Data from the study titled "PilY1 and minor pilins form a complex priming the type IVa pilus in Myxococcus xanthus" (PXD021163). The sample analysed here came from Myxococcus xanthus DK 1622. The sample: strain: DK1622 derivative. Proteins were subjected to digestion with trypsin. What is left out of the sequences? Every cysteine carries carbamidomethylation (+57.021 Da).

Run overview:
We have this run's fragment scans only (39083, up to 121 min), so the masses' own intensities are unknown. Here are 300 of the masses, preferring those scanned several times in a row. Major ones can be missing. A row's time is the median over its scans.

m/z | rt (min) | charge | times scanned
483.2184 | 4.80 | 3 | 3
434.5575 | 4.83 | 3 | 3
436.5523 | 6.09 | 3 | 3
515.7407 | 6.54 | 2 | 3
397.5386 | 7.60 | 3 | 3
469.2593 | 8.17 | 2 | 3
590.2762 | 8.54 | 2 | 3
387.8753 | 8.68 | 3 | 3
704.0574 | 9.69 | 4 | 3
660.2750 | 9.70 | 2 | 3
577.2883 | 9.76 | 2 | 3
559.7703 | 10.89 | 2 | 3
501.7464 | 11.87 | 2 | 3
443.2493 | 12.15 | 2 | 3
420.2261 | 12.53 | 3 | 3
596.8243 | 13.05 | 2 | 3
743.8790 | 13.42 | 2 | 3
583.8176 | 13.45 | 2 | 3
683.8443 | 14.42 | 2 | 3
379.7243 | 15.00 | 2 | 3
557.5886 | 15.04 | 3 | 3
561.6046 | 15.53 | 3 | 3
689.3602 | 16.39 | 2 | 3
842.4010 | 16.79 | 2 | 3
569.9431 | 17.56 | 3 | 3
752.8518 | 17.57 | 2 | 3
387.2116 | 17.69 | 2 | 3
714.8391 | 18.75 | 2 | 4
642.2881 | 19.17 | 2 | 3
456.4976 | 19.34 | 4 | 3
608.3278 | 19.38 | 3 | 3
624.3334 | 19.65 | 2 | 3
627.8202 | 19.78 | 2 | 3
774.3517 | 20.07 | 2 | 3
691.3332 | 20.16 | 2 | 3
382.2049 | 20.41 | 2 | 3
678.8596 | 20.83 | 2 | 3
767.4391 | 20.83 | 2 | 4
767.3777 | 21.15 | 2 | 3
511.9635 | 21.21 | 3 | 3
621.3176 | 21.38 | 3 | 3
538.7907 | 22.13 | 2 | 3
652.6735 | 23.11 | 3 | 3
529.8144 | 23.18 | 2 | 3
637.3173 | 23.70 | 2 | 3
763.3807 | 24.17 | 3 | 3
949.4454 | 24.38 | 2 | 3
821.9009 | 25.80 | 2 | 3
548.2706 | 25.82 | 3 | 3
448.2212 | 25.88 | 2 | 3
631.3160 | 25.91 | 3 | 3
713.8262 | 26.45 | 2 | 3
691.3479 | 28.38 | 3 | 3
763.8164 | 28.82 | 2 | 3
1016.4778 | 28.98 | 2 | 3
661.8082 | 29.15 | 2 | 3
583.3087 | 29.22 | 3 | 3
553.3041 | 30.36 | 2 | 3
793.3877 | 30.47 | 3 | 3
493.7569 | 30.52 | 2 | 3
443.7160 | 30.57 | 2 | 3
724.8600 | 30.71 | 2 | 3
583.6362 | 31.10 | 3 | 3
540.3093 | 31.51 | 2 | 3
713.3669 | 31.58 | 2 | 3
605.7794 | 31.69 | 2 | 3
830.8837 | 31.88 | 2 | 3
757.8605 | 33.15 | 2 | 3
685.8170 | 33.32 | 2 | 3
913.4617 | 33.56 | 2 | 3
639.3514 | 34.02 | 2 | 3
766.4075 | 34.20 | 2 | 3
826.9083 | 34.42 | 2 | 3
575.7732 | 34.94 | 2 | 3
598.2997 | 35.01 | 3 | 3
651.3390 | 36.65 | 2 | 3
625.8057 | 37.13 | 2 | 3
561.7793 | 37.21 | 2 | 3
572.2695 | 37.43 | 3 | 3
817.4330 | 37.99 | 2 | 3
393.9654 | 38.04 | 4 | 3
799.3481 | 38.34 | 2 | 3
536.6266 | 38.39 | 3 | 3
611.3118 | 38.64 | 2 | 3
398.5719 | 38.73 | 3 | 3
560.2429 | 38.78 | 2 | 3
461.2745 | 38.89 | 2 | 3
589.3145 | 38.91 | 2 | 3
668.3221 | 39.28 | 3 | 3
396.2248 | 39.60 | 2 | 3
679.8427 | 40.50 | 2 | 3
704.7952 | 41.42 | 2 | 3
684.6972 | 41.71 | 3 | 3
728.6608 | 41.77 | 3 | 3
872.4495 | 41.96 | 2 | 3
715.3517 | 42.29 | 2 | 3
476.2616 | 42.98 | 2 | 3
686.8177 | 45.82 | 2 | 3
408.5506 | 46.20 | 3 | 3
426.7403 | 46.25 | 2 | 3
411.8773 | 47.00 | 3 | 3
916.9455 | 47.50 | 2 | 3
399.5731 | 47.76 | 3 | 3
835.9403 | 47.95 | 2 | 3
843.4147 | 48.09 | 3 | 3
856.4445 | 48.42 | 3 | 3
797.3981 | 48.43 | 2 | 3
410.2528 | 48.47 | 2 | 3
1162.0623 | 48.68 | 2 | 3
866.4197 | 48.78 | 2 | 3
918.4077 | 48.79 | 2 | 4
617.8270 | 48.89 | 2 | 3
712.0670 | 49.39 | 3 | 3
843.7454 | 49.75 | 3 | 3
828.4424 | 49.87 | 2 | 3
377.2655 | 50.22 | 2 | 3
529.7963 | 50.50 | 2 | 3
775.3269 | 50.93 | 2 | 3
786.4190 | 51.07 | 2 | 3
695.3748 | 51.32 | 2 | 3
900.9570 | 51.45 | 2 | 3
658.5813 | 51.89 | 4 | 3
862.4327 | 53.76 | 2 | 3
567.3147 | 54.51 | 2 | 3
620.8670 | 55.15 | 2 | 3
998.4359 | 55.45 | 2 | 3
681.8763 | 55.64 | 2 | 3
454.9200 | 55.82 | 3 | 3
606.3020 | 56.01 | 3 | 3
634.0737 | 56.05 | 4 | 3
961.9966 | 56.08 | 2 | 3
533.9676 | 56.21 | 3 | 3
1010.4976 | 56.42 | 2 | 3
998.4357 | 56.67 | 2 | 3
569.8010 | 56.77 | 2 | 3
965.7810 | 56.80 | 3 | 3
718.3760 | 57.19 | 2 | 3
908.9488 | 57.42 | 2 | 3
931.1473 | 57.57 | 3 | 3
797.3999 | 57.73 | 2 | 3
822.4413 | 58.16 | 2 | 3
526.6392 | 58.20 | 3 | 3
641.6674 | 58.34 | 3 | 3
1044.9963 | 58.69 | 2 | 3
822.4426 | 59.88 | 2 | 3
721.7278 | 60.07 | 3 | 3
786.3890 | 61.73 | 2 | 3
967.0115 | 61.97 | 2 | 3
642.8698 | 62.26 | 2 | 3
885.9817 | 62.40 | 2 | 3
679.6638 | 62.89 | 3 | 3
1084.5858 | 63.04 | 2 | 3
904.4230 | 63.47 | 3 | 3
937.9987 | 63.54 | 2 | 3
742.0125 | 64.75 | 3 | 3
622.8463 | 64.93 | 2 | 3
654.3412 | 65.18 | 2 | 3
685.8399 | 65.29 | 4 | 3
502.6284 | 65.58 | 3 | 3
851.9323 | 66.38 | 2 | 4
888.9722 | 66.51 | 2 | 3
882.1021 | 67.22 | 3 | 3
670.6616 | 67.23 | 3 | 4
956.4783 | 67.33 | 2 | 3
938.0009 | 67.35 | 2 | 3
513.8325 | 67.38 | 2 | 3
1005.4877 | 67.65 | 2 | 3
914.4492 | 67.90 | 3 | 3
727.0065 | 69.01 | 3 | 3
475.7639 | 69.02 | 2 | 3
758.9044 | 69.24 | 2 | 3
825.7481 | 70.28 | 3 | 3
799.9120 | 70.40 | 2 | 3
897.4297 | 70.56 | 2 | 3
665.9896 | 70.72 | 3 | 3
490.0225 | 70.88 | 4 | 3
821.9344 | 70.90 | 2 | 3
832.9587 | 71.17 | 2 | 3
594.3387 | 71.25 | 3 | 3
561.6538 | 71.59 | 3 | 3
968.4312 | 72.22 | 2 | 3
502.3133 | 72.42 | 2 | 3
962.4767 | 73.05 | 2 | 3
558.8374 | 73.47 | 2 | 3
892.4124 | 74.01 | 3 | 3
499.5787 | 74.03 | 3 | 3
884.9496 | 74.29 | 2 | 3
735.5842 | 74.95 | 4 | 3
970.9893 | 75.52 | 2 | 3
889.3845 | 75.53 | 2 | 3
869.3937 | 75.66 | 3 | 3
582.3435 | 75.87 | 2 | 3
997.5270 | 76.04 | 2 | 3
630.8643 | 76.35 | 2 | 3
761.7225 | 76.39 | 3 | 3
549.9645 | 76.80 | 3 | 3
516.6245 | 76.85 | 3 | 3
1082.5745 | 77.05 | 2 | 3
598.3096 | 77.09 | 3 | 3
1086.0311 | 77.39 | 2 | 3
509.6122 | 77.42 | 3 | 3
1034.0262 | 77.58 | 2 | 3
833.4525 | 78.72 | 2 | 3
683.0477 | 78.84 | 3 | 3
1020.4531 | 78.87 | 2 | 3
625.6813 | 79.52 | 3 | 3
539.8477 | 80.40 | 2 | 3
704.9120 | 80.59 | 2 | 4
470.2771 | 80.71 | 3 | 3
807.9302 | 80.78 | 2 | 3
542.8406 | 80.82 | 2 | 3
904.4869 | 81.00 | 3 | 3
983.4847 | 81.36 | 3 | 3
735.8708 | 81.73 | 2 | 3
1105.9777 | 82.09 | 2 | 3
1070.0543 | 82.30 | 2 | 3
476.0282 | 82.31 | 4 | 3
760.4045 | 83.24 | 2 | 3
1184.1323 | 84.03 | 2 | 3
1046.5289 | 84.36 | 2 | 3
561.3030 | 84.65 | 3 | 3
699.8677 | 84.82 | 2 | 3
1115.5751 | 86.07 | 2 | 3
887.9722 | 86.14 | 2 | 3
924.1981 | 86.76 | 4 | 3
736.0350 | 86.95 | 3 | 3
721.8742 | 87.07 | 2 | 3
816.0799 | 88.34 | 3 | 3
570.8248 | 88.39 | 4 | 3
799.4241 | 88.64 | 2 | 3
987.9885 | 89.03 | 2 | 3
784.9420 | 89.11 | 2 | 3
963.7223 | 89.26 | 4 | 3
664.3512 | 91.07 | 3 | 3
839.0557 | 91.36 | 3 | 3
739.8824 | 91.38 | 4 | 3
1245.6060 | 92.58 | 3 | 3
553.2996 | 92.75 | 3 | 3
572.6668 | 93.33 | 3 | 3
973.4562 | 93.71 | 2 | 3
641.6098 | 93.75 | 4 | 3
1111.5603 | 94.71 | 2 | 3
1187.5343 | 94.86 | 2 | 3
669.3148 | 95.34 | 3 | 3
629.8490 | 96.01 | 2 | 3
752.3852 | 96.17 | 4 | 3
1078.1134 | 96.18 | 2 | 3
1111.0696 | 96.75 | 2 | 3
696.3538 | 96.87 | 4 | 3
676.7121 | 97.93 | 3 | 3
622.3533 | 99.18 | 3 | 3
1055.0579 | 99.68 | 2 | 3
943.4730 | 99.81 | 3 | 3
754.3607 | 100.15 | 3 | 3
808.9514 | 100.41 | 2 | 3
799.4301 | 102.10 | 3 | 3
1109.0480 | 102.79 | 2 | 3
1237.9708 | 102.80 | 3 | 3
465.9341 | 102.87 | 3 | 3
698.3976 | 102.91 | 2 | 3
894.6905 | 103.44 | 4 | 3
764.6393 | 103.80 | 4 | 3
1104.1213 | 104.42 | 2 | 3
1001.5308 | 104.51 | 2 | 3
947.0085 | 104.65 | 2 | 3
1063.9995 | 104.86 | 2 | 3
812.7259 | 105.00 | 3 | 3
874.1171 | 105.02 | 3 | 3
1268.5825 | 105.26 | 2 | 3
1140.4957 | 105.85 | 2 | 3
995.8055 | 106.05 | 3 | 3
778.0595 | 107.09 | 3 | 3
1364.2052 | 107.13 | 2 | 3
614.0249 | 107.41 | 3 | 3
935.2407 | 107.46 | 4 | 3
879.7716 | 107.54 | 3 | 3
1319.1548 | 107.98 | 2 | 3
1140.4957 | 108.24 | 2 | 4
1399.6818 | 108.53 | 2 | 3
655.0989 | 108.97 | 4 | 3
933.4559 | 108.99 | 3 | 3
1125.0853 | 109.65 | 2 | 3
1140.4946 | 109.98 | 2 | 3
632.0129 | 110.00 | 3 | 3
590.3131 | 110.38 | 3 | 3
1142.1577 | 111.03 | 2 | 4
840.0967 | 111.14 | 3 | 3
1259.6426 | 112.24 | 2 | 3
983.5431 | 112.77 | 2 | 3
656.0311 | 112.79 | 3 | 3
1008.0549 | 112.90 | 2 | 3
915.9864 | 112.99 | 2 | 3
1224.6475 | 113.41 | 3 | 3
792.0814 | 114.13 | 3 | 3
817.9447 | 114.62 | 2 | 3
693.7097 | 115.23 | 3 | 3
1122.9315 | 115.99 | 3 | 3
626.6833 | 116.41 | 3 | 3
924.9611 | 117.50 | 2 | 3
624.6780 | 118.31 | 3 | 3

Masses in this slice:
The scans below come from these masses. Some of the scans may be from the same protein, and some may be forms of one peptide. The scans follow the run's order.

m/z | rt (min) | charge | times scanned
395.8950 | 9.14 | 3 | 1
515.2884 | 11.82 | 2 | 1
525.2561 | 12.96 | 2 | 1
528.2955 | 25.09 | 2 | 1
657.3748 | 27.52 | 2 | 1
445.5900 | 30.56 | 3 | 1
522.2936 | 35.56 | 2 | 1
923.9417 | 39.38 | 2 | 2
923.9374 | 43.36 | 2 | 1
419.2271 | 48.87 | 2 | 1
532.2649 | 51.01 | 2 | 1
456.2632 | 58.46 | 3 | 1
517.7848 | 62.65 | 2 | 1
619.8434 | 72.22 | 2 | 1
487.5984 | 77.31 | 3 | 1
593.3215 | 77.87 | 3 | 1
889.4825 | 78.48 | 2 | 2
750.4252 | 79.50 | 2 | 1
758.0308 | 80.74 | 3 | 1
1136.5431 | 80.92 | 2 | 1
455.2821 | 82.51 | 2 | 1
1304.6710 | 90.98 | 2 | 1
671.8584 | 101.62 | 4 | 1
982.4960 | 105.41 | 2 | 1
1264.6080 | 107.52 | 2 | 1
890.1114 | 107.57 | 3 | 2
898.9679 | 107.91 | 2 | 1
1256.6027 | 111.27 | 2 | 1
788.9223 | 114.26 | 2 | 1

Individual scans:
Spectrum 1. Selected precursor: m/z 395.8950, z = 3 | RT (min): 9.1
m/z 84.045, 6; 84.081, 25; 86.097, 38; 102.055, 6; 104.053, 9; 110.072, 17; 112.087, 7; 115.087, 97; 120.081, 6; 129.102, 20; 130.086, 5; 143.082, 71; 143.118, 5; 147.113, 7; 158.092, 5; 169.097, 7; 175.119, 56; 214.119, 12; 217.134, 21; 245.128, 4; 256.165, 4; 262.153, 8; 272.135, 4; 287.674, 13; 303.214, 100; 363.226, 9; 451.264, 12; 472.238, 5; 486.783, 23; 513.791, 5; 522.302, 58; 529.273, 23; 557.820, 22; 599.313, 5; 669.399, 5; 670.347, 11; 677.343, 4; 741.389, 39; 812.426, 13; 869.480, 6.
Peak assignments: 175.119 y1 +R | 303.214 y2 +K | 287.674 y4^2 +RD | 451.264 y7^2 +LVD | 486.783 y8^2 +A | 522.302 y9^2 +A | 557.820 y10^2 +A | 143.082 b2 +AA | 214.119 b3 +A | 158.092 y1-17 | 513.791 y9-17^2 | 115.087 a2 | 256.165 internal-AAL | 272.135 internal-DR | 84.081 immonium K-17 | 86.097 immonium L/I | 112.087 immonium R-17
Match: AAAALVDRDKR (confidence 0.99)
From: Large ribosomal subunit protein uL1 (rplA, Q1D7U6)

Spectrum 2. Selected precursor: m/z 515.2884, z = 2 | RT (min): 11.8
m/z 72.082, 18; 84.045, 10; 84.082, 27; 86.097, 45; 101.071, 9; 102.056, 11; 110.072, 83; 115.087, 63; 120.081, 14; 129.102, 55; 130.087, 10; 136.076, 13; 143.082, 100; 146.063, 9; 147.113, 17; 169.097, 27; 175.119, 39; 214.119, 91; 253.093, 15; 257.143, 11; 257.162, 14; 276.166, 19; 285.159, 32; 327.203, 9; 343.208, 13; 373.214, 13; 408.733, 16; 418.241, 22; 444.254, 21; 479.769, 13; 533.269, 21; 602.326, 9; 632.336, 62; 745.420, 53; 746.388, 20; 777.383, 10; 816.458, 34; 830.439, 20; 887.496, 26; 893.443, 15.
Against scan 1, this peptide measures about 156.10 Da lighter. Shared peaks include scan 1's b2 and b3. Shifted by that mass, divided by the ion's charge: that scan's y2 to 147.113 (y1 here), y7^2 to 373.214 (y6^2 here), y8^2 to 408.733 (y7^2 here), y9^2 to 444.254 (y8^2 here), y10^2 to 479.769 (y9^2 here).
Peak assignments: 147.113 y1 +K | 418.241 y3 +RD | 533.269 y4 +D | 632.336 y5 +V | 745.420 y6 +L | 373.214 y6^2 | 816.458 y7 +A | 408.733 y7^2 | 887.496 y8 +A | 444.254 y8^2 | 479.769 y9^2 +A | 143.082 b2 +AA | 214.119 b3 +A | 285.159 b4 +A | 129.102 y1-18 | 130.087 y1-17 | 115.087 a2 | 257.162 a4 | 327.203 internal-AAAL | 72.082 immonium V | 84.082 immonium K-17 | 86.097 immonium L/I
Match: AAAALVDRDK (confidence 0.99)
From: Large ribosomal subunit protein uL1 (rplA, Q1D7U6)

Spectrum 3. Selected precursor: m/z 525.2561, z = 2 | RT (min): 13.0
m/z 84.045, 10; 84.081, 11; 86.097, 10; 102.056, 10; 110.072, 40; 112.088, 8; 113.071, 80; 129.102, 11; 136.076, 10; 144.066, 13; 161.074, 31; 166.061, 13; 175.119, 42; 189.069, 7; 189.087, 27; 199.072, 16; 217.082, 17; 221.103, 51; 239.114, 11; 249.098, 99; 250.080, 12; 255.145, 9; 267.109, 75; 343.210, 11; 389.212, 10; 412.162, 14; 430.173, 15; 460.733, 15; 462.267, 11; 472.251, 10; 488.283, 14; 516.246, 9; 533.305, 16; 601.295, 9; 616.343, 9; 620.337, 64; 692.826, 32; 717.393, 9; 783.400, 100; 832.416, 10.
Peak assignments: 175.119 y1 +R | 462.267 y4 +SLS | 533.305 y5 +A | 620.337 y6 +S | 783.400 y7 +Y | 460.733 y8^2 +H | 267.109 b2 +EH | 430.173 b3 +Y | 249.098 b2-18 | 412.162 b3-18 | 102.056 a1 | 239.114 a2 | 516.246 precursor-18^2 | 84.045 immonium E-18 | 86.097 immonium L/I | 110.072 immonium H | 112.088 immonium R-17 | 136.076 immonium Y
Match: EHYSASLSR (confidence 0.99)
From: Arginine N-succinyltransferase (MXAN_6454, Q1CYE6)

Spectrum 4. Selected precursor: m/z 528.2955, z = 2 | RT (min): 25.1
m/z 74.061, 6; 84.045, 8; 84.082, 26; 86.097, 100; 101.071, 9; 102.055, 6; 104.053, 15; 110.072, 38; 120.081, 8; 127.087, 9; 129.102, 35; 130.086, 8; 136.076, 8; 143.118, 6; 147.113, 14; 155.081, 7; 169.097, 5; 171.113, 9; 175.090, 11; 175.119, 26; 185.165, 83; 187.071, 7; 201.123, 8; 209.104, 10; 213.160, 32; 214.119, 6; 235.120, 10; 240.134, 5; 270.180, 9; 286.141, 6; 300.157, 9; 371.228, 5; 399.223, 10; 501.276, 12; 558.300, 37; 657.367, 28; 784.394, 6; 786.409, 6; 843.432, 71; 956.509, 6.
Peak assignments: 175.119 y1 +R | 501.276 y4 +PQT | 558.300 y5 +G | 657.367 y6 +V | 786.409 y7 +E | 843.432 y8 +G | 956.509 y9 +L | 213.160 b2 +VL | 270.180 b3 +G | 399.223 b4 +E | 185.165 a2 | 371.228 a4 | 127.087 internal-GP-28 | 143.118 internal-LG-28 | 155.081 internal-GP | 171.113 internal-LG | 187.071 internal-GE | 286.141 internal-GEV | 300.157 internal-LGE | 74.061 immonium T | 84.045 immonium E-18 | 86.097 immonium L/I | 101.071 immonium Q | 102.055 immonium E
Match: VLGEVGPQTR (confidence 0.99)
From: Arginine N-succinyltransferase (MXAN_6454, Q1CYE6)

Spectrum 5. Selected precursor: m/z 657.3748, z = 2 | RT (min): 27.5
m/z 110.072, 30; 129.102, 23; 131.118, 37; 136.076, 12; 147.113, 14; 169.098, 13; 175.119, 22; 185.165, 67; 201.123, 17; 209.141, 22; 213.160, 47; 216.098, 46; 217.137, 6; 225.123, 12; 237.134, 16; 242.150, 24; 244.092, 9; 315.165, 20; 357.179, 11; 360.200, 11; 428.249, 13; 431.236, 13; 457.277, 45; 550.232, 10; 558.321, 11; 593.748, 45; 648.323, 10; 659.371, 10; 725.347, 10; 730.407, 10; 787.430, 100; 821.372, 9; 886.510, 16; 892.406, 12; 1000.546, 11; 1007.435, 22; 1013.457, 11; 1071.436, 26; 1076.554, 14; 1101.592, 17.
Peak assignments: 147.113 y1 +K | 457.277 y5 | 558.321 y6 +T | 659.371 y7 +T | 730.407 y8 +A | 787.430 y9 +G | 886.510 y10 +V | 1000.546 y11 +N | 1101.592 y12 +T | 213.160 b2 +IV | 428.249 b4 +TN | 129.102 y1-18 | 201.123 y2-17 | 185.165 a2 | 169.098 internal-PA | 216.098 internal-TN | 315.165 internal-VTN
Match: IVTNVGATTPAAAK (confidence 0.99)
From: Glyoxylase family protein (MXAN_1718, Q1DBK4)

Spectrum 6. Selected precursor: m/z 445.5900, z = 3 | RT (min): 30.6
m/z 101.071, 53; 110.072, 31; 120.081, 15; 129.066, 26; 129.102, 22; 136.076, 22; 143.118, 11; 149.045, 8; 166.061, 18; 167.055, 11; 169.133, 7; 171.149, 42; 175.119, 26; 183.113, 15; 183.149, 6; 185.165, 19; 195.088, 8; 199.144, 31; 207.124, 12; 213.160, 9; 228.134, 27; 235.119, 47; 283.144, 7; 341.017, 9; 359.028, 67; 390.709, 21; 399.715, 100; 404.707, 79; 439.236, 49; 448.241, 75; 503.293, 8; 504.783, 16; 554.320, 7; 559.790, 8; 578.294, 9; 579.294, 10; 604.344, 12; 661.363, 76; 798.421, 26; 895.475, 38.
Peak assignments: 175.119 y1 +R | 503.293 y5 | 604.344 y6 +T | 661.363 y7 +G | 798.421 y8 +H | 399.715 y8^2 | 895.475 y9 +P | 448.241 y9^2 | 504.783 y10^2 +L | 554.320 y11^2 +V | 129.066 b2 +GA | 228.134 b3 +V | 390.709 y8-18^2 | 439.236 y9-18^2 | 101.071 a2 | 171.149 internal-VV-28 | 185.165 internal-VL-28 | 195.088 internal-HG | 199.144 internal-VV | 207.124 internal-PH-28 | 213.160 internal-VL | 235.119 internal-PH | 110.072 immonium H
Match: GAVVLPHGTGATVR (confidence 0.99)
From: Large ribosomal subunit protein uL1 (rplA, Q1D7U6)

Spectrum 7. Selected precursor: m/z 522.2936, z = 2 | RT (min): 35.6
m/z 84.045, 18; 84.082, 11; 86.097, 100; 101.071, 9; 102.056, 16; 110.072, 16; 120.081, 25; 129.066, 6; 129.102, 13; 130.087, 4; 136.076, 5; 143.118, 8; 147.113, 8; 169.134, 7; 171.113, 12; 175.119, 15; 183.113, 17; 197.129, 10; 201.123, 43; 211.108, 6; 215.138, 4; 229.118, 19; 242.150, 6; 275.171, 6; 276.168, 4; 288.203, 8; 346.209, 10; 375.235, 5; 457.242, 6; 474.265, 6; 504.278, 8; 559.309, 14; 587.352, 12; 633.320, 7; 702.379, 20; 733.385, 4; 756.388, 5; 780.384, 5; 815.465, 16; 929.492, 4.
Peak assignments: 147.113 y1 +K | 275.171 y3 +GA | 346.209 y4 +A | 474.265 y5 +Q | 587.352 y6 +I | 702.379 y7 +D | 815.465 y8 +L | 229.118 b2 +EV | 129.102 y1-18 | 130.087 y1-17 | 457.242 y5-17 | 211.108 b2-18 | 102.056 a1 | 201.123 a2 | 129.066 internal-AG | 242.150 internal-IQ | 84.045 immonium E-18 | 84.082 immonium K-17 | 86.097 immonium L/I | 101.071 immonium Q
Match: EVLDIQAGAK (confidence 0.90)
From: Arginine N-succinyltransferase (MXAN_6454, Q1CYE6)
Likely interfering peptide: KATPEEQFEEVTR (3+, m/z 521.93): 175.119 y1 | 276.168 y2 | 375.235 y3 | 504.278 y4 | 633.320 y5 | 780.384 y6

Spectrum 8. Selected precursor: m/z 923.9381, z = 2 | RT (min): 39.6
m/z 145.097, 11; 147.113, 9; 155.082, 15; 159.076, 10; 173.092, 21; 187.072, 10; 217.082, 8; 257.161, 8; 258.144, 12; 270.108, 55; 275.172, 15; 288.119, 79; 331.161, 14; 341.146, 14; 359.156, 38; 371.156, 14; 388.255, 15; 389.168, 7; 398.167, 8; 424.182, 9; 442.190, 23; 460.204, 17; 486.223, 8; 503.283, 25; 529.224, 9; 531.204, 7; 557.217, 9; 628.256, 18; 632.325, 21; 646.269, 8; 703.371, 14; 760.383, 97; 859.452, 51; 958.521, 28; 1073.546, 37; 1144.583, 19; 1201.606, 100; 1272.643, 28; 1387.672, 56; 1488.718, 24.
Peak assignments: 147.113 y1 +K | 275.172 y2 +Q | 388.255 y3 +L | 503.283 y4 +D | 632.325 y5 +E | 760.383 y7 +GA | 859.452 y8 +V | 958.521 y9 +V | 1073.546 y10 +D | 1144.583 y11 +A | 1201.606 y12 +G | 1272.643 y13 +A | 1387.672 y14 +N(+0.98) | 1488.718 y15 +T | 173.092 b2 +AT | 288.119 b3 +D | 359.156 b4 +A | 460.204 b5 +T | 646.269 b7 +N(+0.98)A | 257.161 y2-18 | 258.144 y2-17 | 155.082 b2-18 | 270.108 b3-18 | 341.146 b4-18 | 442.190 b5-18 | 557.217 b6-18 | 628.256 b7-18 | 145.097 a2 | 331.161 a4 | 159.076 internal-DA-28 | 187.072 internal-DA | 217.082 internal-TD | 389.168 internal-TDAT | 486.223 internal-EDLQ
Match: ATDATN(+0.98)AGADVVGAEDLQK (confidence 0.99)
From: Large ribosomal subunit protein uL1 (rplA, Q1D7U6)

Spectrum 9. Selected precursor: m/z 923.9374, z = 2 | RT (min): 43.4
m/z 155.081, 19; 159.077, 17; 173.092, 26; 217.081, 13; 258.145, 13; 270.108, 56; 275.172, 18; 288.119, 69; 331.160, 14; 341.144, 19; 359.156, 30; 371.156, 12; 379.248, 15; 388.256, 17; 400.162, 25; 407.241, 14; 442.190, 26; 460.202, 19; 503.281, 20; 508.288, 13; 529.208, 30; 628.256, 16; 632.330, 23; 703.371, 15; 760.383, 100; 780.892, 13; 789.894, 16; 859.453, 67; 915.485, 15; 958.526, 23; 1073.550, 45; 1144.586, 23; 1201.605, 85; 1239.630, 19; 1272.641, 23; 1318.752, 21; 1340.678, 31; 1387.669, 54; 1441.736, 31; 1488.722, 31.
Same precursor as scan 8, but 4 min later. Recurring here: scan 8's y8, y9, y10, y11, y12, y13, y14 and y15.
Peak assignments: 275.172 y2 +QK | 388.256 y3 +L | 503.281 y4 +D | 632.330 y5 +E | 703.371 y6 +A | 760.383 y7 +G | 859.453 y8 +V | 958.526 y9 +V | 1073.550 y10 +D | 1144.586 y11 +A | 1201.605 y12 +G | 1272.641 y13 +A | 1387.669 y14 +N(+0.98) | 1488.722 y15 +T | 173.092 b2 +AT | 288.119 b3 +D | 359.156 b4 +A | 460.202 b5 +T | 258.145 y2-17 | 155.081 b2-18 | 270.108 b3-18 | 341.144 b4-18 | 442.190 b5-18 | 628.256 b7-18 | 331.160 a4 | 217.081 internal-TD
Match: ATDATN(+0.98)AGADVVGAEDLQK (confidence 0.99)
From: Large ribosomal subunit protein uL1 (rplA, Q1D7U6)

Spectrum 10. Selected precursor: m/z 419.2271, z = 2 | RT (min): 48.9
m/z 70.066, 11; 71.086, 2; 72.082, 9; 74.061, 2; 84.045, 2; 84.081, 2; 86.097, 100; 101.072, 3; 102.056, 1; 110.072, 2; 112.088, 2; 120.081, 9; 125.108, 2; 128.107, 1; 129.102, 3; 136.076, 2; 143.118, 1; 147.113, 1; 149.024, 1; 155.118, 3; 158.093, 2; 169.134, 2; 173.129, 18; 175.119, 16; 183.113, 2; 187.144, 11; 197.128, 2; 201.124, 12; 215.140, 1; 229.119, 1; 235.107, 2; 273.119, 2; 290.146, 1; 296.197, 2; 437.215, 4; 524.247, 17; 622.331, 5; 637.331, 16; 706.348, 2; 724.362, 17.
Peak assignments: 175.119 y1 +R | 290.146 y2 +D | 437.215 y3 +F | 524.247 y4 +S | 637.331 y5 +L | 724.362 y6 +S | 201.124 b2 +LS | 158.093 y1-17 | 273.119 y2-17 | 706.348 y6-18 | 183.113 b2-18 | 296.197 b3-18 | 173.129 a2 | 235.107 internal-SF | 86.097 immonium L/I | 112.088 immonium R-17 | 120.081 immonium F
Match: LSLSFDR (confidence 0.99)
From: Outer membrane protein assembly factor BamA (MXAN_4728, Q1D383)

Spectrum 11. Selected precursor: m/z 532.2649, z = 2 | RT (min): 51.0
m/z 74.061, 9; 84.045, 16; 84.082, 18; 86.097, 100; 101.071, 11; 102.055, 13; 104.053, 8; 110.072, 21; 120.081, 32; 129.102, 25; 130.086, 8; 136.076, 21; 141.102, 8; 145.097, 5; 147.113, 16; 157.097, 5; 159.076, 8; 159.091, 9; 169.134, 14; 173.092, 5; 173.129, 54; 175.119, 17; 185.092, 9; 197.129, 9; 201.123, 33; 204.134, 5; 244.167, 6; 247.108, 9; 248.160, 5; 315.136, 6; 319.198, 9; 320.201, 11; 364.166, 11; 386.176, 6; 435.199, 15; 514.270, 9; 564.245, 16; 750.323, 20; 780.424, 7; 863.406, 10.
Peak assignments: 147.113 y1 +K | 204.134 y2 +G | 364.166 y3 +C | 435.199 y4 +A | 564.245 y5 +E | 750.323 y6 +W | 863.406 y7 +L | 201.123 b2 +SL | 129.102 y1-18 | 130.086 y1-17 | 173.129 a2 | 84.045 immonium E-18 | 84.082 immonium K-17 | 86.097 immonium L/I | 102.055 immonium E | 159.091 immonium W
Match: SLLWEACGK (confidence 0.99)
From: Arginine N-succinyltransferase (MXAN_6454, Q1CYE6)

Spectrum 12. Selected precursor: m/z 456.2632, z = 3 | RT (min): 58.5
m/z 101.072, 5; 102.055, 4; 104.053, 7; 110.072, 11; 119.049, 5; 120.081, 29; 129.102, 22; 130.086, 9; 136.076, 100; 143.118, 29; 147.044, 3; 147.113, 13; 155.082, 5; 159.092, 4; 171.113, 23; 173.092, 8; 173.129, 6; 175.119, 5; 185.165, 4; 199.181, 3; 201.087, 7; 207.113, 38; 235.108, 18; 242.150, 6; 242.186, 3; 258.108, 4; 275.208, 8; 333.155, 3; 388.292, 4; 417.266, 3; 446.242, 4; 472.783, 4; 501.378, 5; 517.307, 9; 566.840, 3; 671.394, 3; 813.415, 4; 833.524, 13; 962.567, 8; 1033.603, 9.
Peak assignments: 147.113 y1 +K | 275.208 y2 +K | 388.292 y3 +L | 501.378 y4 +L | 833.524 y7 +GFQ | 417.266 y7^2 | 962.567 y8 +E | 1033.603 y9 +A | 517.307 y9^2 | 566.840 y10^2 +V | 235.108 b2 +YA | 129.102 y1-18 | 130.086 y1-17 | 472.783 y8-18^2 | 207.113 a2 | 143.118 internal-AV-28 | 171.113 internal-AV | 173.092 internal-AE-28 | 201.087 internal-AE | 242.150 internal-QL | 242.186 internal-LK | 258.108 internal-AEG | 333.155 internal-GFQ | 446.242 internal-GFQL | 101.072 immonium Q | 102.055 immonium E | 120.081 immonium F | 136.076 immonium Y
Match: YAVAEGFQLLKK (confidence 0.99)
From: Large ribosomal subunit protein uL1 (rplA, Q1D7U6)

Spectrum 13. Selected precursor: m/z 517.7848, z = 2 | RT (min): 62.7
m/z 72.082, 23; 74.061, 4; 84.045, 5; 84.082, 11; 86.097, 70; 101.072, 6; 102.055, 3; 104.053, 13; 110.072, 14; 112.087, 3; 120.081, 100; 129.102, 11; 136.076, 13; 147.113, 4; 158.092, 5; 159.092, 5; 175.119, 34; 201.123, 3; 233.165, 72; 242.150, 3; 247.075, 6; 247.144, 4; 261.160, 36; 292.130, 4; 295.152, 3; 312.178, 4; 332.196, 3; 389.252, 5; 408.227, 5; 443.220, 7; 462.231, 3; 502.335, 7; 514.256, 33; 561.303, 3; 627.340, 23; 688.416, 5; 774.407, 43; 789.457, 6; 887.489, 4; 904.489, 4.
Peak assignments: 175.119 y1 +R | 312.178 y2 +H | 443.220 y3 +M | 514.256 y4 +A | 627.340 y5 +I | 774.407 y6 +F | 887.489 y7 +L | 261.160 b2 +FL | 408.227 b3 +F | 158.092 y1-17 | 295.152 y2-17 | 233.165 a2 | 332.196 internal-FIA | 86.097 immonium L/I | 104.053 immonium M | 110.072 immonium H | 112.087 immonium R-17 | 120.081 immonium F
Match: FLFIAMHR (confidence 0.99)
From: Arginine N-succinyltransferase (MXAN_6454, Q1CYE6)

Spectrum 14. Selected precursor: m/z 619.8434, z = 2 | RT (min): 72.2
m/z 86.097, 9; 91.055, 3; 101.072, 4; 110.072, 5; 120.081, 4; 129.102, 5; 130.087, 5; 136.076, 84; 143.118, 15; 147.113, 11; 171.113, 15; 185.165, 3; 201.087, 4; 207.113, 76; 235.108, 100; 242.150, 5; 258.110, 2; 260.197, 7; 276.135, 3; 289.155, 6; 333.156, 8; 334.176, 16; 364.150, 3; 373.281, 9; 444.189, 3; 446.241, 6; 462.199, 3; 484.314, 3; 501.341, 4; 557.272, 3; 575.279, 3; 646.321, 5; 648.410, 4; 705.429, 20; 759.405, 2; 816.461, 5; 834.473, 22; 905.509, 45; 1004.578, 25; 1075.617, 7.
Relative to scan 12, this peptide measures about 128.10 Da lighter. Recurring here: that scan's b2 and y1. Shifted by that mass: that scan's y3 to 260.197 (y2 here), y4 to 373.281 (y3 here), y7 to 705.429 (y6 here), y8 to 834.473 (y7 here), y9 to 905.509 (y8 here).
Peak assignments: 147.113 y1 +K | 260.197 y2 +L | 373.281 y3 +L | 501.341 y4 +Q | 648.410 y5 +F | 705.429 y6 +G | 834.473 y7 +E | 905.509 y8 +A | 1004.578 y9 +V | 1075.617 y10 +A | 235.108 b2 +YA | 334.176 b3 +V | 129.102 y1-18 | 130.087 y1-17 | 484.314 y4-17 | 816.461 y7-18 | 207.113 a2 | 143.118 internal-AV-28 | 171.113 internal-AV | 201.087 internal-AE | 242.150 internal-QL | 258.110 internal-AEG | 276.135 internal-FQ | 333.156 internal-GFQ | 446.241 internal-GFQL | 462.199 internal-EGFQ | 86.097 immonium L/I | 101.072 immonium Q | 120.081 immonium F | 136.076 immonium Y
Match: YAVAEGFQLLK (confidence 0.99)
From: Large ribosomal subunit protein uL1 (rplA, Q1D7U6)

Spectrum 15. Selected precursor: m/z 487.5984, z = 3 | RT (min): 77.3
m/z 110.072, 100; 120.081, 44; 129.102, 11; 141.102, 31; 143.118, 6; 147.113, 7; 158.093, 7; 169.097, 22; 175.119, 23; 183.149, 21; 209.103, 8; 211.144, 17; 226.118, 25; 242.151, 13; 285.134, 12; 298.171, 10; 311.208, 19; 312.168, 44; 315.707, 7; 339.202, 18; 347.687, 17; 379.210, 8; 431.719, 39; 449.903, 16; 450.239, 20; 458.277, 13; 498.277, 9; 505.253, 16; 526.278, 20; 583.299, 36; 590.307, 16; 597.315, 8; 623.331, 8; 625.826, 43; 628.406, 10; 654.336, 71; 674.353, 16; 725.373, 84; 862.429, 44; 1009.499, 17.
Peak assignments: 175.119 y1 +R | 379.210 y3 +GF | 526.278 y4 +F | 583.299 y5 +G | 654.336 y6 +A | 725.373 y7 +A | 862.429 y8 +H | 431.719 y8^2 | 1009.499 y9 +F | 505.253 y9^2 | 590.307 y11^2 +GL | 625.826 y12^2 +A | 674.353 y13^2 +P | 449.903 y13^3 | 211.144 b2 +LP | 339.202 b4 +AG | 158.093 y1-17 | 183.149 a2 | 311.208 a4 | 141.102 internal-PA-28 | 169.097 internal-PA | 209.103 internal-HA | 226.118 internal-PAG | 242.151 internal-AGL | 285.134 internal-FH | 623.331 internal-PAGLFH | 110.072 immonium H | 120.081 immonium F | 450.239 y13^3 iso1
Match: LPAGLFHAAGFGFR (confidence 0.99)
From: Outer membrane protein assembly factor BamA (MXAN_4728, Q1D383)

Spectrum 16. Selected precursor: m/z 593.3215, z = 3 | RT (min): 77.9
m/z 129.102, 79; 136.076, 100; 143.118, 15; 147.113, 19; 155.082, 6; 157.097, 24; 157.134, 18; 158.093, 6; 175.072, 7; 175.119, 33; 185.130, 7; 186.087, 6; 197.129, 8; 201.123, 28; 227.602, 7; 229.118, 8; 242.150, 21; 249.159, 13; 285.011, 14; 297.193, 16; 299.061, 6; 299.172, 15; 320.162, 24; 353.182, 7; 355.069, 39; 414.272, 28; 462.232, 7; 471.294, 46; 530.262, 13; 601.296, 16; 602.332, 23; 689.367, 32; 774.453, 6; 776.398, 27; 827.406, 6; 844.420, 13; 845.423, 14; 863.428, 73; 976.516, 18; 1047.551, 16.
Peak assignments: 147.113 y1 +K | 414.272 y4 +PGI | 471.294 y5 +G | 602.332 y6 +M | 689.367 y7 +S | 776.398 y8 +S | 863.428 y9 +S | 976.516 y10 +I | 1047.551 y11 +A | 157.097 b2 +GV | 320.162 b3 +Y | 845.423 y9-18 | 601.296 b6-17 | 129.102 a2 | 155.082 internal-GP | 157.134 internal-IA-28 | 158.093 internal-QG-28 | 175.072 internal-SS | 185.130 internal-IA | 186.087 internal-QG | 201.123 internal-IS | 242.150 internal-LQ | 299.172 internal-LQG | 136.076 immonium Y
Match: GVYLQGIAISSSMGPGIK (confidence 0.99)
From: Large ribosomal subunit protein uL1 (rplA, Q1D7U6)

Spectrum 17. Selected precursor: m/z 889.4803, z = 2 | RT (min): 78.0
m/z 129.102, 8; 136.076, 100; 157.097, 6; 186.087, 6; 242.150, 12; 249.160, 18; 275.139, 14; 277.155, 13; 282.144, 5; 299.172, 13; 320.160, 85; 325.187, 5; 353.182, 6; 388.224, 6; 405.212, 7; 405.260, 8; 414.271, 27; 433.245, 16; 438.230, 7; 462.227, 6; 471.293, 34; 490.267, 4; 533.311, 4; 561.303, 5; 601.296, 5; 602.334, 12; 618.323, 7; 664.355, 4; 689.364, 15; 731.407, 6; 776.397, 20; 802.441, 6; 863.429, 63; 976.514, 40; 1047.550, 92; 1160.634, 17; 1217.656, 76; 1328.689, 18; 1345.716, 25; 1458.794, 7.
Same neutral mass as scan 16, at another charge and at about the same time. Shared peaks include that scan's y4, y5, y6, y7, y8, y9, y10 and y11.
Peak assignments: 414.271 y4 | 471.293 y5 +G | 602.334 y6 +M | 689.364 y7 +S | 776.397 y8 +S | 863.429 y9 +S | 976.514 y10 +I | 1047.550 y11 +A | 1160.634 y12 +I | 1217.656 y13 +G | 1345.716 y14 +Q | 1458.794 y15 +L | 157.097 b2 +GV | 320.160 b3 +Y | 433.245 b4 +L | 561.303 b5 +Q | 618.323 b6 +G | 731.407 b7 +I | 802.441 b8 +A | 1328.689 y14-17 | 664.355 y14-18^2 | 601.296 b6-17 | 129.102 a2 | 533.311 a5 | 186.087 internal-QG | 242.150 internal-LQ | 249.160 internal-YL-28 | 277.155 internal-YL | 299.172 internal-LQG | 325.187 internal-GPGI | 405.212 internal-YLQ | 136.076 immonium Y
Match: GVYLQGIAISSSMGPGIK (confidence 0.99)
From: Large ribosomal subunit protein uL1 (rplA, Q1D7U6)

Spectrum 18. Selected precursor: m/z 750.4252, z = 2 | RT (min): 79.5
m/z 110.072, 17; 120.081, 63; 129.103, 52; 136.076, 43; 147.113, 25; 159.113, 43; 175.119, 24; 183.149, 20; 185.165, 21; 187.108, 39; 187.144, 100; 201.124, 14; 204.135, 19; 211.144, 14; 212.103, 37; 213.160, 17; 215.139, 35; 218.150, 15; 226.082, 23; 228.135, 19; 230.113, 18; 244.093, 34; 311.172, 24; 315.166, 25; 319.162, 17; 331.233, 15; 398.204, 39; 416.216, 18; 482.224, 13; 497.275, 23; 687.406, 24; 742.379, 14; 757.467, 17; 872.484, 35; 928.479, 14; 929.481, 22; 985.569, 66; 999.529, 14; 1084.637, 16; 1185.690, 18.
Peak assignments: 147.113 y1 +K | 218.150 y2 +A | 331.233 y3 +I | 872.484 y9 | 985.569 y10 +L | 1084.637 y11 +V | 1185.690 y12 +T | 187.108 b2 +SV | 315.166 b3 +Q | 416.216 b4 +T | 129.103 y1-18 | 201.124 y2-17 | 398.204 b4-18 | 497.275 b5-18 | 159.113 a2
Match: SVQTVLDAANAVIAK (confidence 0.99)
From: DNA 3'-5' helicase (MXAN_1992, Q1DAU6)

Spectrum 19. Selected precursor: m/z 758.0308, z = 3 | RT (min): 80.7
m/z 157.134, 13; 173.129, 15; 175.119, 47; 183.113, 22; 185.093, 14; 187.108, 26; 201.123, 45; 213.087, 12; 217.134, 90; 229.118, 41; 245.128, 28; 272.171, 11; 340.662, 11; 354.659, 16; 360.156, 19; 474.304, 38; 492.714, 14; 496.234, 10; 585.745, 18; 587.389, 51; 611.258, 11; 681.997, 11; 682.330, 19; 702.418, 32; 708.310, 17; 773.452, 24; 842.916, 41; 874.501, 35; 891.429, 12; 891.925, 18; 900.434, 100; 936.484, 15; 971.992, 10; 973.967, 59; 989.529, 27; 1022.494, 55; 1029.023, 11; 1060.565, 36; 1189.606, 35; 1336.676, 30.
Peak assignments: 175.119 y1 +R | 474.304 y4 +SLV | 587.389 y5 +I | 702.418 y6 +D | 773.452 y7 +A | 874.501 y8 +T | 989.529 y9 +D | 1060.565 y10 +A | 1189.606 y11 +E | 1336.676 y12 +F | 842.916 y16^2 | 900.434 y17^2 +D | 973.967 y18^2 +F | 1022.494 y19^2 +P | 681.997 y19^3 | 229.118 b2 +ID | 891.429 y17-18^2 | 891.925 y17-17^2 | 201.123 a2 | 185.093 internal-DP-28 | 213.087 internal-DP | 217.134 internal-PF-28 | 245.128 internal-PF | 360.156 internal-DPF | 682.330 y19^3 iso1
Match: IDPFDGGPHFEADTADISLVR (confidence 0.90)
From: Arginine N-succinyltransferase (MXAN_6454, Q1CYE6)

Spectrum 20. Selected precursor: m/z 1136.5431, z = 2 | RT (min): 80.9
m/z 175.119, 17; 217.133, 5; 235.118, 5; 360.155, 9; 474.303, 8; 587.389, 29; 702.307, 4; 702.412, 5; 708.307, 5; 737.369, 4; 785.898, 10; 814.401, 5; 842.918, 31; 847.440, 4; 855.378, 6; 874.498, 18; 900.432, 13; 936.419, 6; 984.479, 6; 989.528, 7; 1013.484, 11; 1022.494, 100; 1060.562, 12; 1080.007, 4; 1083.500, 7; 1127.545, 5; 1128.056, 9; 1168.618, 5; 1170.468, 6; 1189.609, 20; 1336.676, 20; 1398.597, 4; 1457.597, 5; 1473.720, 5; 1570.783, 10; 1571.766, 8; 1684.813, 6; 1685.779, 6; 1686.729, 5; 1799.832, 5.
Same neutral mass as scan 19, at another charge and at about the same time. Recurring here: scan 19's y8, y9, y10, y11, y12, y16^2, y17^2 and y19^2.
Peak assignments: 175.119 y1 +R | 474.303 y4 +SLV | 587.389 y5 +I | 702.412 y6 +D | 874.498 y8 +TA | 989.528 y9 +D | 1060.562 y10 +A | 1189.609 y11 +E | 1336.676 y12 +F | 1473.720 y13 +H | 737.369 y13^2 | 1570.783 y14 +P | 785.898 y14^2 | 814.401 y15^2 +G | 1684.813 y16 +G | 842.918 y16^2 | 1799.832 y17 +D | 900.432 y17^2 | 1022.494 y19^2 +PF | 1080.007 y20^2 +D | 702.307 b7 | 936.419 b9 +PH | 1083.500 b10 +F | 1398.597 b13 +EAD | 1013.484 y19-18^2 | 1127.545 precursor-18^2 | 235.118 internal-PH | 360.155 internal-DPF | 1128.056 precursor-18^2 iso1
Match: IDPFDGGPHFEADTADISLVR (confidence 0.99)
From: Arginine N-succinyltransferase (MXAN_6454, Q1CYE6)

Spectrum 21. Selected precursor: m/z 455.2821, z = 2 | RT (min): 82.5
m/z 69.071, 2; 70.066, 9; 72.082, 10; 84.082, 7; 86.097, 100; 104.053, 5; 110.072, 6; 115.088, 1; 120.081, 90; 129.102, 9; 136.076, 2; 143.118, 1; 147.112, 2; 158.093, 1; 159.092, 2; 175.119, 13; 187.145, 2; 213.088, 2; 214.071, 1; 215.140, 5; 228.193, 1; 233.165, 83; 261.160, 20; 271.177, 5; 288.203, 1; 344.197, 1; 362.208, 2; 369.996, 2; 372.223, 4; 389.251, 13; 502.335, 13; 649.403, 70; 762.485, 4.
Peak assignments: 175.119 y1 +R | 288.203 y2 +L | 389.251 y3 +T | 502.335 y4 +I | 649.403 y5 +F | 762.485 y6 +I | 261.160 b2 +FI | 158.093 y1-17 | 271.177 y2-17 | 372.223 y3-17 | 233.165 a2 | 187.145 internal-IT-28 | 215.140 internal-IT | 344.197 internal-FIT-18 | 362.208 internal-FIT | 86.097 immonium L/I | 120.081 immonium F
Match: FIFITLR (confidence 0.99)
From: Outer membrane protein assembly factor BamA (MXAN_4728, Q1D383)

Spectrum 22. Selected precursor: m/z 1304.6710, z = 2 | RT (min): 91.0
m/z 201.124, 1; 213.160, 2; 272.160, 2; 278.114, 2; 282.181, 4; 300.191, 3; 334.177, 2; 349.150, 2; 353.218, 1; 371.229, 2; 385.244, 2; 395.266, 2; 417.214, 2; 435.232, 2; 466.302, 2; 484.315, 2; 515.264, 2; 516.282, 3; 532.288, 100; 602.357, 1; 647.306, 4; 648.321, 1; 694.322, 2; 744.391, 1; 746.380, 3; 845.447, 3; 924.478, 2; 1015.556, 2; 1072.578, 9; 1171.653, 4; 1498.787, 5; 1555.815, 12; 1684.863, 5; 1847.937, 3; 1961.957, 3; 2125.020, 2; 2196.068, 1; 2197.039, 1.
Peak assignments: 435.232 y3 +PYR | 532.288 y4 +P | 647.306 y5 +D | 746.380 y6 +V | 845.447 y7 +V | 1015.556 y9 +GL | 1072.578 y10 +G | 1171.653 y11 +V | 1498.787 y14 +PTE | 1555.815 y15 +G | 1684.863 y16 +E | 1847.937 y17 +Y | 1961.957 y18 +N | 2125.020 y19 +Y | 2196.068 y20 +A | 213.160 b2 +VL | 300.191 b3 +S | 484.315 b5 +IA | 924.478 b8 +YNY | 515.264 y4-17 | 282.181 b3-18 | 395.266 b4-18 | 466.302 b5-18 | 744.391 b7-17 | 201.124 internal-LS | 272.160 internal-SIA | 278.114 internal-YN | 349.150 internal-AYN | 385.244 internal-LSIA
Match: VLSIAYNYEGPTEVGGLVVDPPYR (confidence 0.99)
From: Arginine N-succinyltransferase (MXAN_6454, Q1CYE6)

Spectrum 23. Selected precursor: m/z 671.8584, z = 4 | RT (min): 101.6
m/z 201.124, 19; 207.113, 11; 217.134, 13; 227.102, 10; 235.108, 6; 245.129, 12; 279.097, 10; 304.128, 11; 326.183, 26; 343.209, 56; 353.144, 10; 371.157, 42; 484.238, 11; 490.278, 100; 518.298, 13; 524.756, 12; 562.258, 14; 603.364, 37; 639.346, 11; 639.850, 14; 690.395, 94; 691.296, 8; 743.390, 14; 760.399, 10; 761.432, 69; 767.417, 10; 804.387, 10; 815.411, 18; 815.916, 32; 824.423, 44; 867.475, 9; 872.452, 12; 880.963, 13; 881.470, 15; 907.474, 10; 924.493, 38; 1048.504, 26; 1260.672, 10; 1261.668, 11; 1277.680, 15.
Peak assignments: 343.209 y3 +PAR | 490.278 y4 +F | 603.364 y5 +L | 690.395 y6 +S | 761.432 y7 +A | 924.493 y8 +Y | 760.399 b6 | 1277.680 b10 | 639.346 b10^2 | 824.423 b14^2 | 880.963 b15^2 +I | 326.183 y3-17 | 907.474 y8-17 | 1260.672 b10-17 | 815.411 b14-18^2 | 815.916 b14-17^2 | 872.452 b15-17^2 | 201.124 internal-SL | 207.113 internal-YA-28 | 217.134 internal-FP-28 | 235.108 internal-YA | 245.129 internal-FP | 371.157 internal-PASD | 484.238 internal-PASDI | 518.298 internal-KEFI | 639.850 b10^2 iso1 | 881.470 b15^2 iso1 | 1261.668 b10-17 iso1
Match: QNKEFIKELFPASDIYASLFPAR (confidence 0.90)
From: Arginine N-succinyltransferase (MXAN_6454, Q1CYE6)

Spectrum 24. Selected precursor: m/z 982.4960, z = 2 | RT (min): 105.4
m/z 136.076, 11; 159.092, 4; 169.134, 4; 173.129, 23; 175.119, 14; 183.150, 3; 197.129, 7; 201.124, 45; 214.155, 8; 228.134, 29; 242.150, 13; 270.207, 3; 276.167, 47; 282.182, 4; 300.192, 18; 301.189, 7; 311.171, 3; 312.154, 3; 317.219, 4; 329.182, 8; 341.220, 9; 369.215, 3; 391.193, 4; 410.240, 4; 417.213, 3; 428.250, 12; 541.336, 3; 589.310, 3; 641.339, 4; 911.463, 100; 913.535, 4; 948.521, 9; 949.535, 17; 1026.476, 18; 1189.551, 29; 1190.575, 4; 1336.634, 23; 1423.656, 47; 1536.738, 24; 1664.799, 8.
Peak assignments: 175.119 y1 +R | 276.167 y2 +T | 391.193 y3 +D | 911.463 y7 | 1189.551 y9 +YD | 1423.656 y11 +SF | 1536.738 y12 +L | 1664.799 y13 +Q | 201.124 b2 +SL | 300.192 b3 +V | 428.250 b4 +Q | 541.336 b5 +L | 282.182 b3-18 | 410.240 b4-18 | 173.129 a2 | 214.155 internal-QL-28 | 228.134 internal-VQ | 242.150 internal-QL | 311.171 internal-QLS-18 | 329.182 internal-QLS | 341.220 internal-LVQ | 136.076 immonium Y
Match: SLVQLSFYDPYFLDTR (confidence 0.99)
From: Outer membrane protein assembly factor BamA (MXAN_4728, Q1D383)

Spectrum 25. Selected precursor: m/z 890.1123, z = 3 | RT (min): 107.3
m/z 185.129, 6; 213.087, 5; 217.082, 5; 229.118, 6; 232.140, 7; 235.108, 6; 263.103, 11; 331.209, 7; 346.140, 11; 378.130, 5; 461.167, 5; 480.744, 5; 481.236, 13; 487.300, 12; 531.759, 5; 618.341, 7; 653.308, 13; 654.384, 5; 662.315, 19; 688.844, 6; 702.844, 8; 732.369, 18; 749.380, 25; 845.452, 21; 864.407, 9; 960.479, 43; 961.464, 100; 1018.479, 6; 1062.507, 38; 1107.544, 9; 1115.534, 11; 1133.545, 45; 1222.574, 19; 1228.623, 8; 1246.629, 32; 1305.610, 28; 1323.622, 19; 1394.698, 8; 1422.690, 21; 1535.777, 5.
Peak assignments: 232.140 y2 +GR | 331.209 y3 +V | 487.300 y5 +GV | 618.341 y6 +M | 749.380 y7 +M | 864.407 y8 +D | 961.464 y9 +P | 481.236 y9^2 | 1062.507 y10 +T | 531.759 y10^2 | 1133.545 y11 +A | 1246.629 y12 +I | 732.369 b6 | 845.452 b7 +L | 960.479 b8 +D | 480.744 b8^2 | 1107.544 b9 +F | 1222.574 b10 +D | 1323.622 b11 +T | 662.315 b11^2 | 1422.690 b12 +V | 1535.777 b13 +I | 1115.534 y11-18 | 1228.623 y12-18 | 1305.610 b11-18 | 653.308 b11-18^2 | 702.844 b12-18^2 | 1394.698 a12 | 185.129 internal-IA | 213.087 internal-PD | 217.082 internal-DT | 229.118 internal-LD | 235.108 internal-DF-28 | 263.103 internal-DF | 378.130 internal-DFD
Match: RIEEGFLDFDTVIATPDMMGVVGR (confidence 0.99)
From: Large ribosomal subunit protein uL1 (rplA, Q1D7U6)

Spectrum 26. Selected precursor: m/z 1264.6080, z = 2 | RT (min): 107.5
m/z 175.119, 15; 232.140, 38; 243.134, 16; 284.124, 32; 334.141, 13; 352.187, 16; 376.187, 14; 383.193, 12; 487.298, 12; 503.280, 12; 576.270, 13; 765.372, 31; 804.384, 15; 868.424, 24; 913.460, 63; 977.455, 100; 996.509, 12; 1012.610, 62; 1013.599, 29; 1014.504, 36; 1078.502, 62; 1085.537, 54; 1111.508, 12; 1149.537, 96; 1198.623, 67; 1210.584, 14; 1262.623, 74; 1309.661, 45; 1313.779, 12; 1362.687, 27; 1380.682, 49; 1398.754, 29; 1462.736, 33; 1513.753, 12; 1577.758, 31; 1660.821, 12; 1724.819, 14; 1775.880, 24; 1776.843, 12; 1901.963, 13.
Peak assignments: 175.119 y1 +R | 232.140 y2 +G | 487.298 y5 +GVV | 765.372 y7 +MM(+15.99) | 977.455 y9 +PD | 1078.502 y10 +T | 1149.537 y11 +A | 1262.623 y12 +I | 1462.736 y14 +TV | 1577.758 y15 +D | 1724.819 y16 +F | 243.134 b2 +IE | 576.270 b5 +EGF | 804.384 b7 +LD | 913.460 y9-64 | 1014.504 y10-64 | 1085.537 y11-64 | 1198.623 y12-64 | 334.141 internal-EGF | 376.187 internal-FLD
Match: IEEGFLDFDTVIATPDMM(+15.99)GVVGR (confidence 0.55); alternatively IEEGFLDFDTVIATPDM(+15.99)MGVVGR (confidence 0.45)
From: Large ribosomal subunit protein uL1 (rplA, Q1D7U6)

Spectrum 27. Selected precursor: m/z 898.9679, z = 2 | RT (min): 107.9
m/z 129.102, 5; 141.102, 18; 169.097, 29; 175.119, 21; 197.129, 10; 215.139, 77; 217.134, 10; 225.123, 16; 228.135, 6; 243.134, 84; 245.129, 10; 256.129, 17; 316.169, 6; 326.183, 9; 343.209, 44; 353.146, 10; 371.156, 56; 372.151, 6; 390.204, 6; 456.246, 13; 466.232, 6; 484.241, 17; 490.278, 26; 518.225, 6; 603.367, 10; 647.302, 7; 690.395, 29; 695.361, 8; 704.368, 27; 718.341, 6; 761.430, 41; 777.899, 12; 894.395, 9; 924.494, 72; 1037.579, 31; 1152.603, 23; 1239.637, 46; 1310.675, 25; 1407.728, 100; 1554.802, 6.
Relative to scan 23, this peptide measures about 887.48 Da lighter. Recurring here: that scan's y3, y4, y5, y6, y7 and y8. Shifted by that mass: that scan's b10 to 390.204 (b3 here).
Peak assignments: 175.119 y1 +R | 343.209 y3 +PA | 490.278 y4 +F | 603.367 y5 +L | 690.395 y6 +S | 761.430 y7 +A | 924.494 y8 +Y | 1037.579 y9 +I | 1152.603 y10 +D | 1239.637 y11 +S | 1310.675 y12 +A | 1407.728 y13 +P | 704.368 y13^2 | 1554.802 y14 +F | 777.899 y14^2 | 243.134 b2 +EL | 390.204 b3 +F | 326.183 y3-17 | 695.361 y13-18^2 | 225.123 b2-18 | 215.139 a2 | 141.102 internal-PA-28 | 169.097 internal-PA | 217.134 internal-FP-28 | 245.129 internal-FP | 256.129 internal-PAS | 371.156 internal-PASD | 484.241 internal-PASDI | 647.302 internal-PASDIY
Match: ELFPASDIYASLFPAR (confidence 0.99)
From: Arginine N-succinyltransferase (MXAN_6454, Q1CYE6)

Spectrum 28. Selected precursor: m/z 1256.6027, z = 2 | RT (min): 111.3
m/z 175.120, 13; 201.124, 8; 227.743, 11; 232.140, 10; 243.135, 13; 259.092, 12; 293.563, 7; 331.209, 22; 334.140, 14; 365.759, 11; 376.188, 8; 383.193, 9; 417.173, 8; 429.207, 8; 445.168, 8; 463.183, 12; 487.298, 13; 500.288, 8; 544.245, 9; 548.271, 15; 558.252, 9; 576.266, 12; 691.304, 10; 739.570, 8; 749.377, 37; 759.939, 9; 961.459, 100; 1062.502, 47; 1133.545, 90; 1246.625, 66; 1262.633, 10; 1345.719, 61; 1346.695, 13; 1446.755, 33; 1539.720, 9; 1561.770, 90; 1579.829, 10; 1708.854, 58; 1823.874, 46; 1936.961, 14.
Compared with scan 25, this peptide measures about 156.12 Da lighter. Shared peaks include scan 25's y2, y3, y5, y7, y9, y10, y11 and y12.
Peak assignments: 175.120 y1 +R | 232.140 y2 +G | 331.209 y3 +V | 487.298 y5 +GV | 749.377 y7 +MM | 961.459 y9 +PD | 1062.502 y10 +T | 1133.545 y11 +A | 1246.625 y12 +I | 1345.719 y13 +V | 1446.755 y14 +T | 1561.770 y15 +D | 1708.854 y16 +F | 1823.874 y17 +D | 1936.961 y18 +L | 243.135 b2 +IE | 576.266 b5 +EGF | 558.252 b5-18 | 548.271 a5 | 201.124 internal-TV | 259.092 internal-EE | 334.140 internal-EGF | 376.188 internal-FLD | 463.183 internal-EEGF
Match: IEEGFLDFDTVIATPDMMGVVGR (confidence 0.90)
From: Large ribosomal subunit protein uL1 (rplA, Q1D7U6)

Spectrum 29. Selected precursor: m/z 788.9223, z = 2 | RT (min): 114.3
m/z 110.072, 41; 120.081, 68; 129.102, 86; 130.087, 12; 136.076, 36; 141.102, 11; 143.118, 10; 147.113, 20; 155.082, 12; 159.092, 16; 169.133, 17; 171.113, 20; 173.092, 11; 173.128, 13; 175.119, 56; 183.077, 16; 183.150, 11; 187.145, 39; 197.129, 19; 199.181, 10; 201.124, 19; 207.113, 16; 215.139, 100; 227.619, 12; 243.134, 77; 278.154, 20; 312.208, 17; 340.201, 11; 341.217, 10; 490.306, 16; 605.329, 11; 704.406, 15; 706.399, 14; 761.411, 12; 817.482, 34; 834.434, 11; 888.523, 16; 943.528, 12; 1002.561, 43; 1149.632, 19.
Peak assignments: 147.113 y1 +K | 278.154 y2 +M | 490.306 y4 +LV | 605.329 y5 +D | 704.406 y6 +V | 817.482 y7 +L | 888.523 y8 +A | 1002.561 y9 +N | 1149.632 y10 +F | 243.134 b2 +LE | 129.102 y1-18 | 130.087 y1-17 | 215.139 a2 | 120.081 immonium F
Match: LEANFNALVDLVMK (confidence 0.99)
From: Large ribosomal subunit protein uL1 (rplA, Q1D7U6)

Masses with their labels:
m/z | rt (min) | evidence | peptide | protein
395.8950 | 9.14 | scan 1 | AAAALVDRDKR | rplA
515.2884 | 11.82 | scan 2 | AAAALVDRDK | rplA
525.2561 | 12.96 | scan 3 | EHYSASLSR | Arginine N-succinyltransferase (Q1CYE6)
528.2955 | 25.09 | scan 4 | VLGEVGPQTR | Arginine N-succinyltransferase (Q1CYE6)
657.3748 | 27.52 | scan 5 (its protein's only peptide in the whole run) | IVTNVGATTPAAAK | Glyoxylase family protein (Q1DBK4) (rests on one peptide)
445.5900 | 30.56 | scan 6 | GAVVLPHGTGATVR | rplA
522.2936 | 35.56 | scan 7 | EVLDIQAGAK | Arginine N-succinyltransferase (Q1CYE6)
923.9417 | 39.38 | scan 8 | ATDATN(+0.98)AGADVVGAEDLQK | rplA
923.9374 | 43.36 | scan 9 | ATDATN(+0.98)AGADVVGAEDLQK | rplA
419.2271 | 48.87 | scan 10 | LSLSFDR | Outer membrane protein assembly factor BamA (Q1D383)
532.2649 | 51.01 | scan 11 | SLLWEACGK | Arginine N-succinyltransferase (Q1CYE6)
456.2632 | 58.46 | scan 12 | YAVAEGFQLLKK | rplA
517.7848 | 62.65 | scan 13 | FLFIAMHR | Arginine N-succinyltransferase (Q1CYE6)
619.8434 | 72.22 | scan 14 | YAVAEGFQLLK | rplA
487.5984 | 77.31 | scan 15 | LPAGLFHAAGFGFR | Outer membrane protein assembly factor BamA (Q1D383)
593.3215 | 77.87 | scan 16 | GVYLQGIAISSSMGPGIK | rplA
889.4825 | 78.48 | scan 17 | GVYLQGIAISSSMGPGIK | rplA
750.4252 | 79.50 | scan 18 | SVQTVLDAANAVIAK | DNA 3'-5' helicase (Q1DAU6)
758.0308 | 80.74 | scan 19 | IDPFDGGPHFEADTADISLVR | Arginine N-succinyltransferase (Q1CYE6)
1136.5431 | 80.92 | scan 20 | IDPFDGGPHFEADTADISLVR | Arginine N-succinyltransferase (Q1CYE6)
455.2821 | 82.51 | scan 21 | FIFITLR | Outer membrane protein assembly factor BamA (Q1D383)
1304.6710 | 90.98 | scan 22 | VLSIAYNYEGPTEVGGLVVDPPYR | Arginine N-succinyltransferase (Q1CYE6)
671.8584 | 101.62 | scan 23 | QNKEFIKELFPASDIYASLFPAR | Arginine N-succinyltransferase (Q1CYE6)
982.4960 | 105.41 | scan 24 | SLVQLSFYDPYFLDTR | Outer membrane protein assembly factor BamA (Q1D383)
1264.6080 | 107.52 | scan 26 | IEEGFLDFDTVIATPDMM(+15.99)GVVGR (site uncertain) | rplA
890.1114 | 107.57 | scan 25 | RIEEGFLDFDTVIATPDMMGVVGR | rplA
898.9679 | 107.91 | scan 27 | ELFPASDIYASLFPAR | Arginine N-succinyltransferase (Q1CYE6)
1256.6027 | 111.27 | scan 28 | IEEGFLDFDTVIATPDMMGVVGR | rplA
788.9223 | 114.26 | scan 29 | LEANFNALVDLVMK | rplA

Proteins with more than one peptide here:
- Scans 1, 2, 6, 8, 9, 12, 14, 16, 17, 25, 26, 28 and 29: 10 peptides of Large ribosomal subunit protein uL1 (rplA, Q1D7U6). These scans cover residues 10-32, 64-77, 87-129, 188-201 and 209-226 of its 237 residues.
- Scans 3, 4, 7, 11, 13, 19, 20, 22, 23 and 27: 9 peptides of Arginine N-succinyltransferase (MXAN_6454, Q1CYE6). These scans cover residues 95-103, 109-132, 147-154, 175-183, 199-221, 225-234, 251-271 and 325-334 of its 341 residues.
- Scans 10, 15, 21 and 24: 4 peptides of Outer membrane protein assembly factor BamA (MXAN_4728, Q1D383). These scans cover residues 230-236, 445-460, 534-540 and 698-711 of its 746 residues.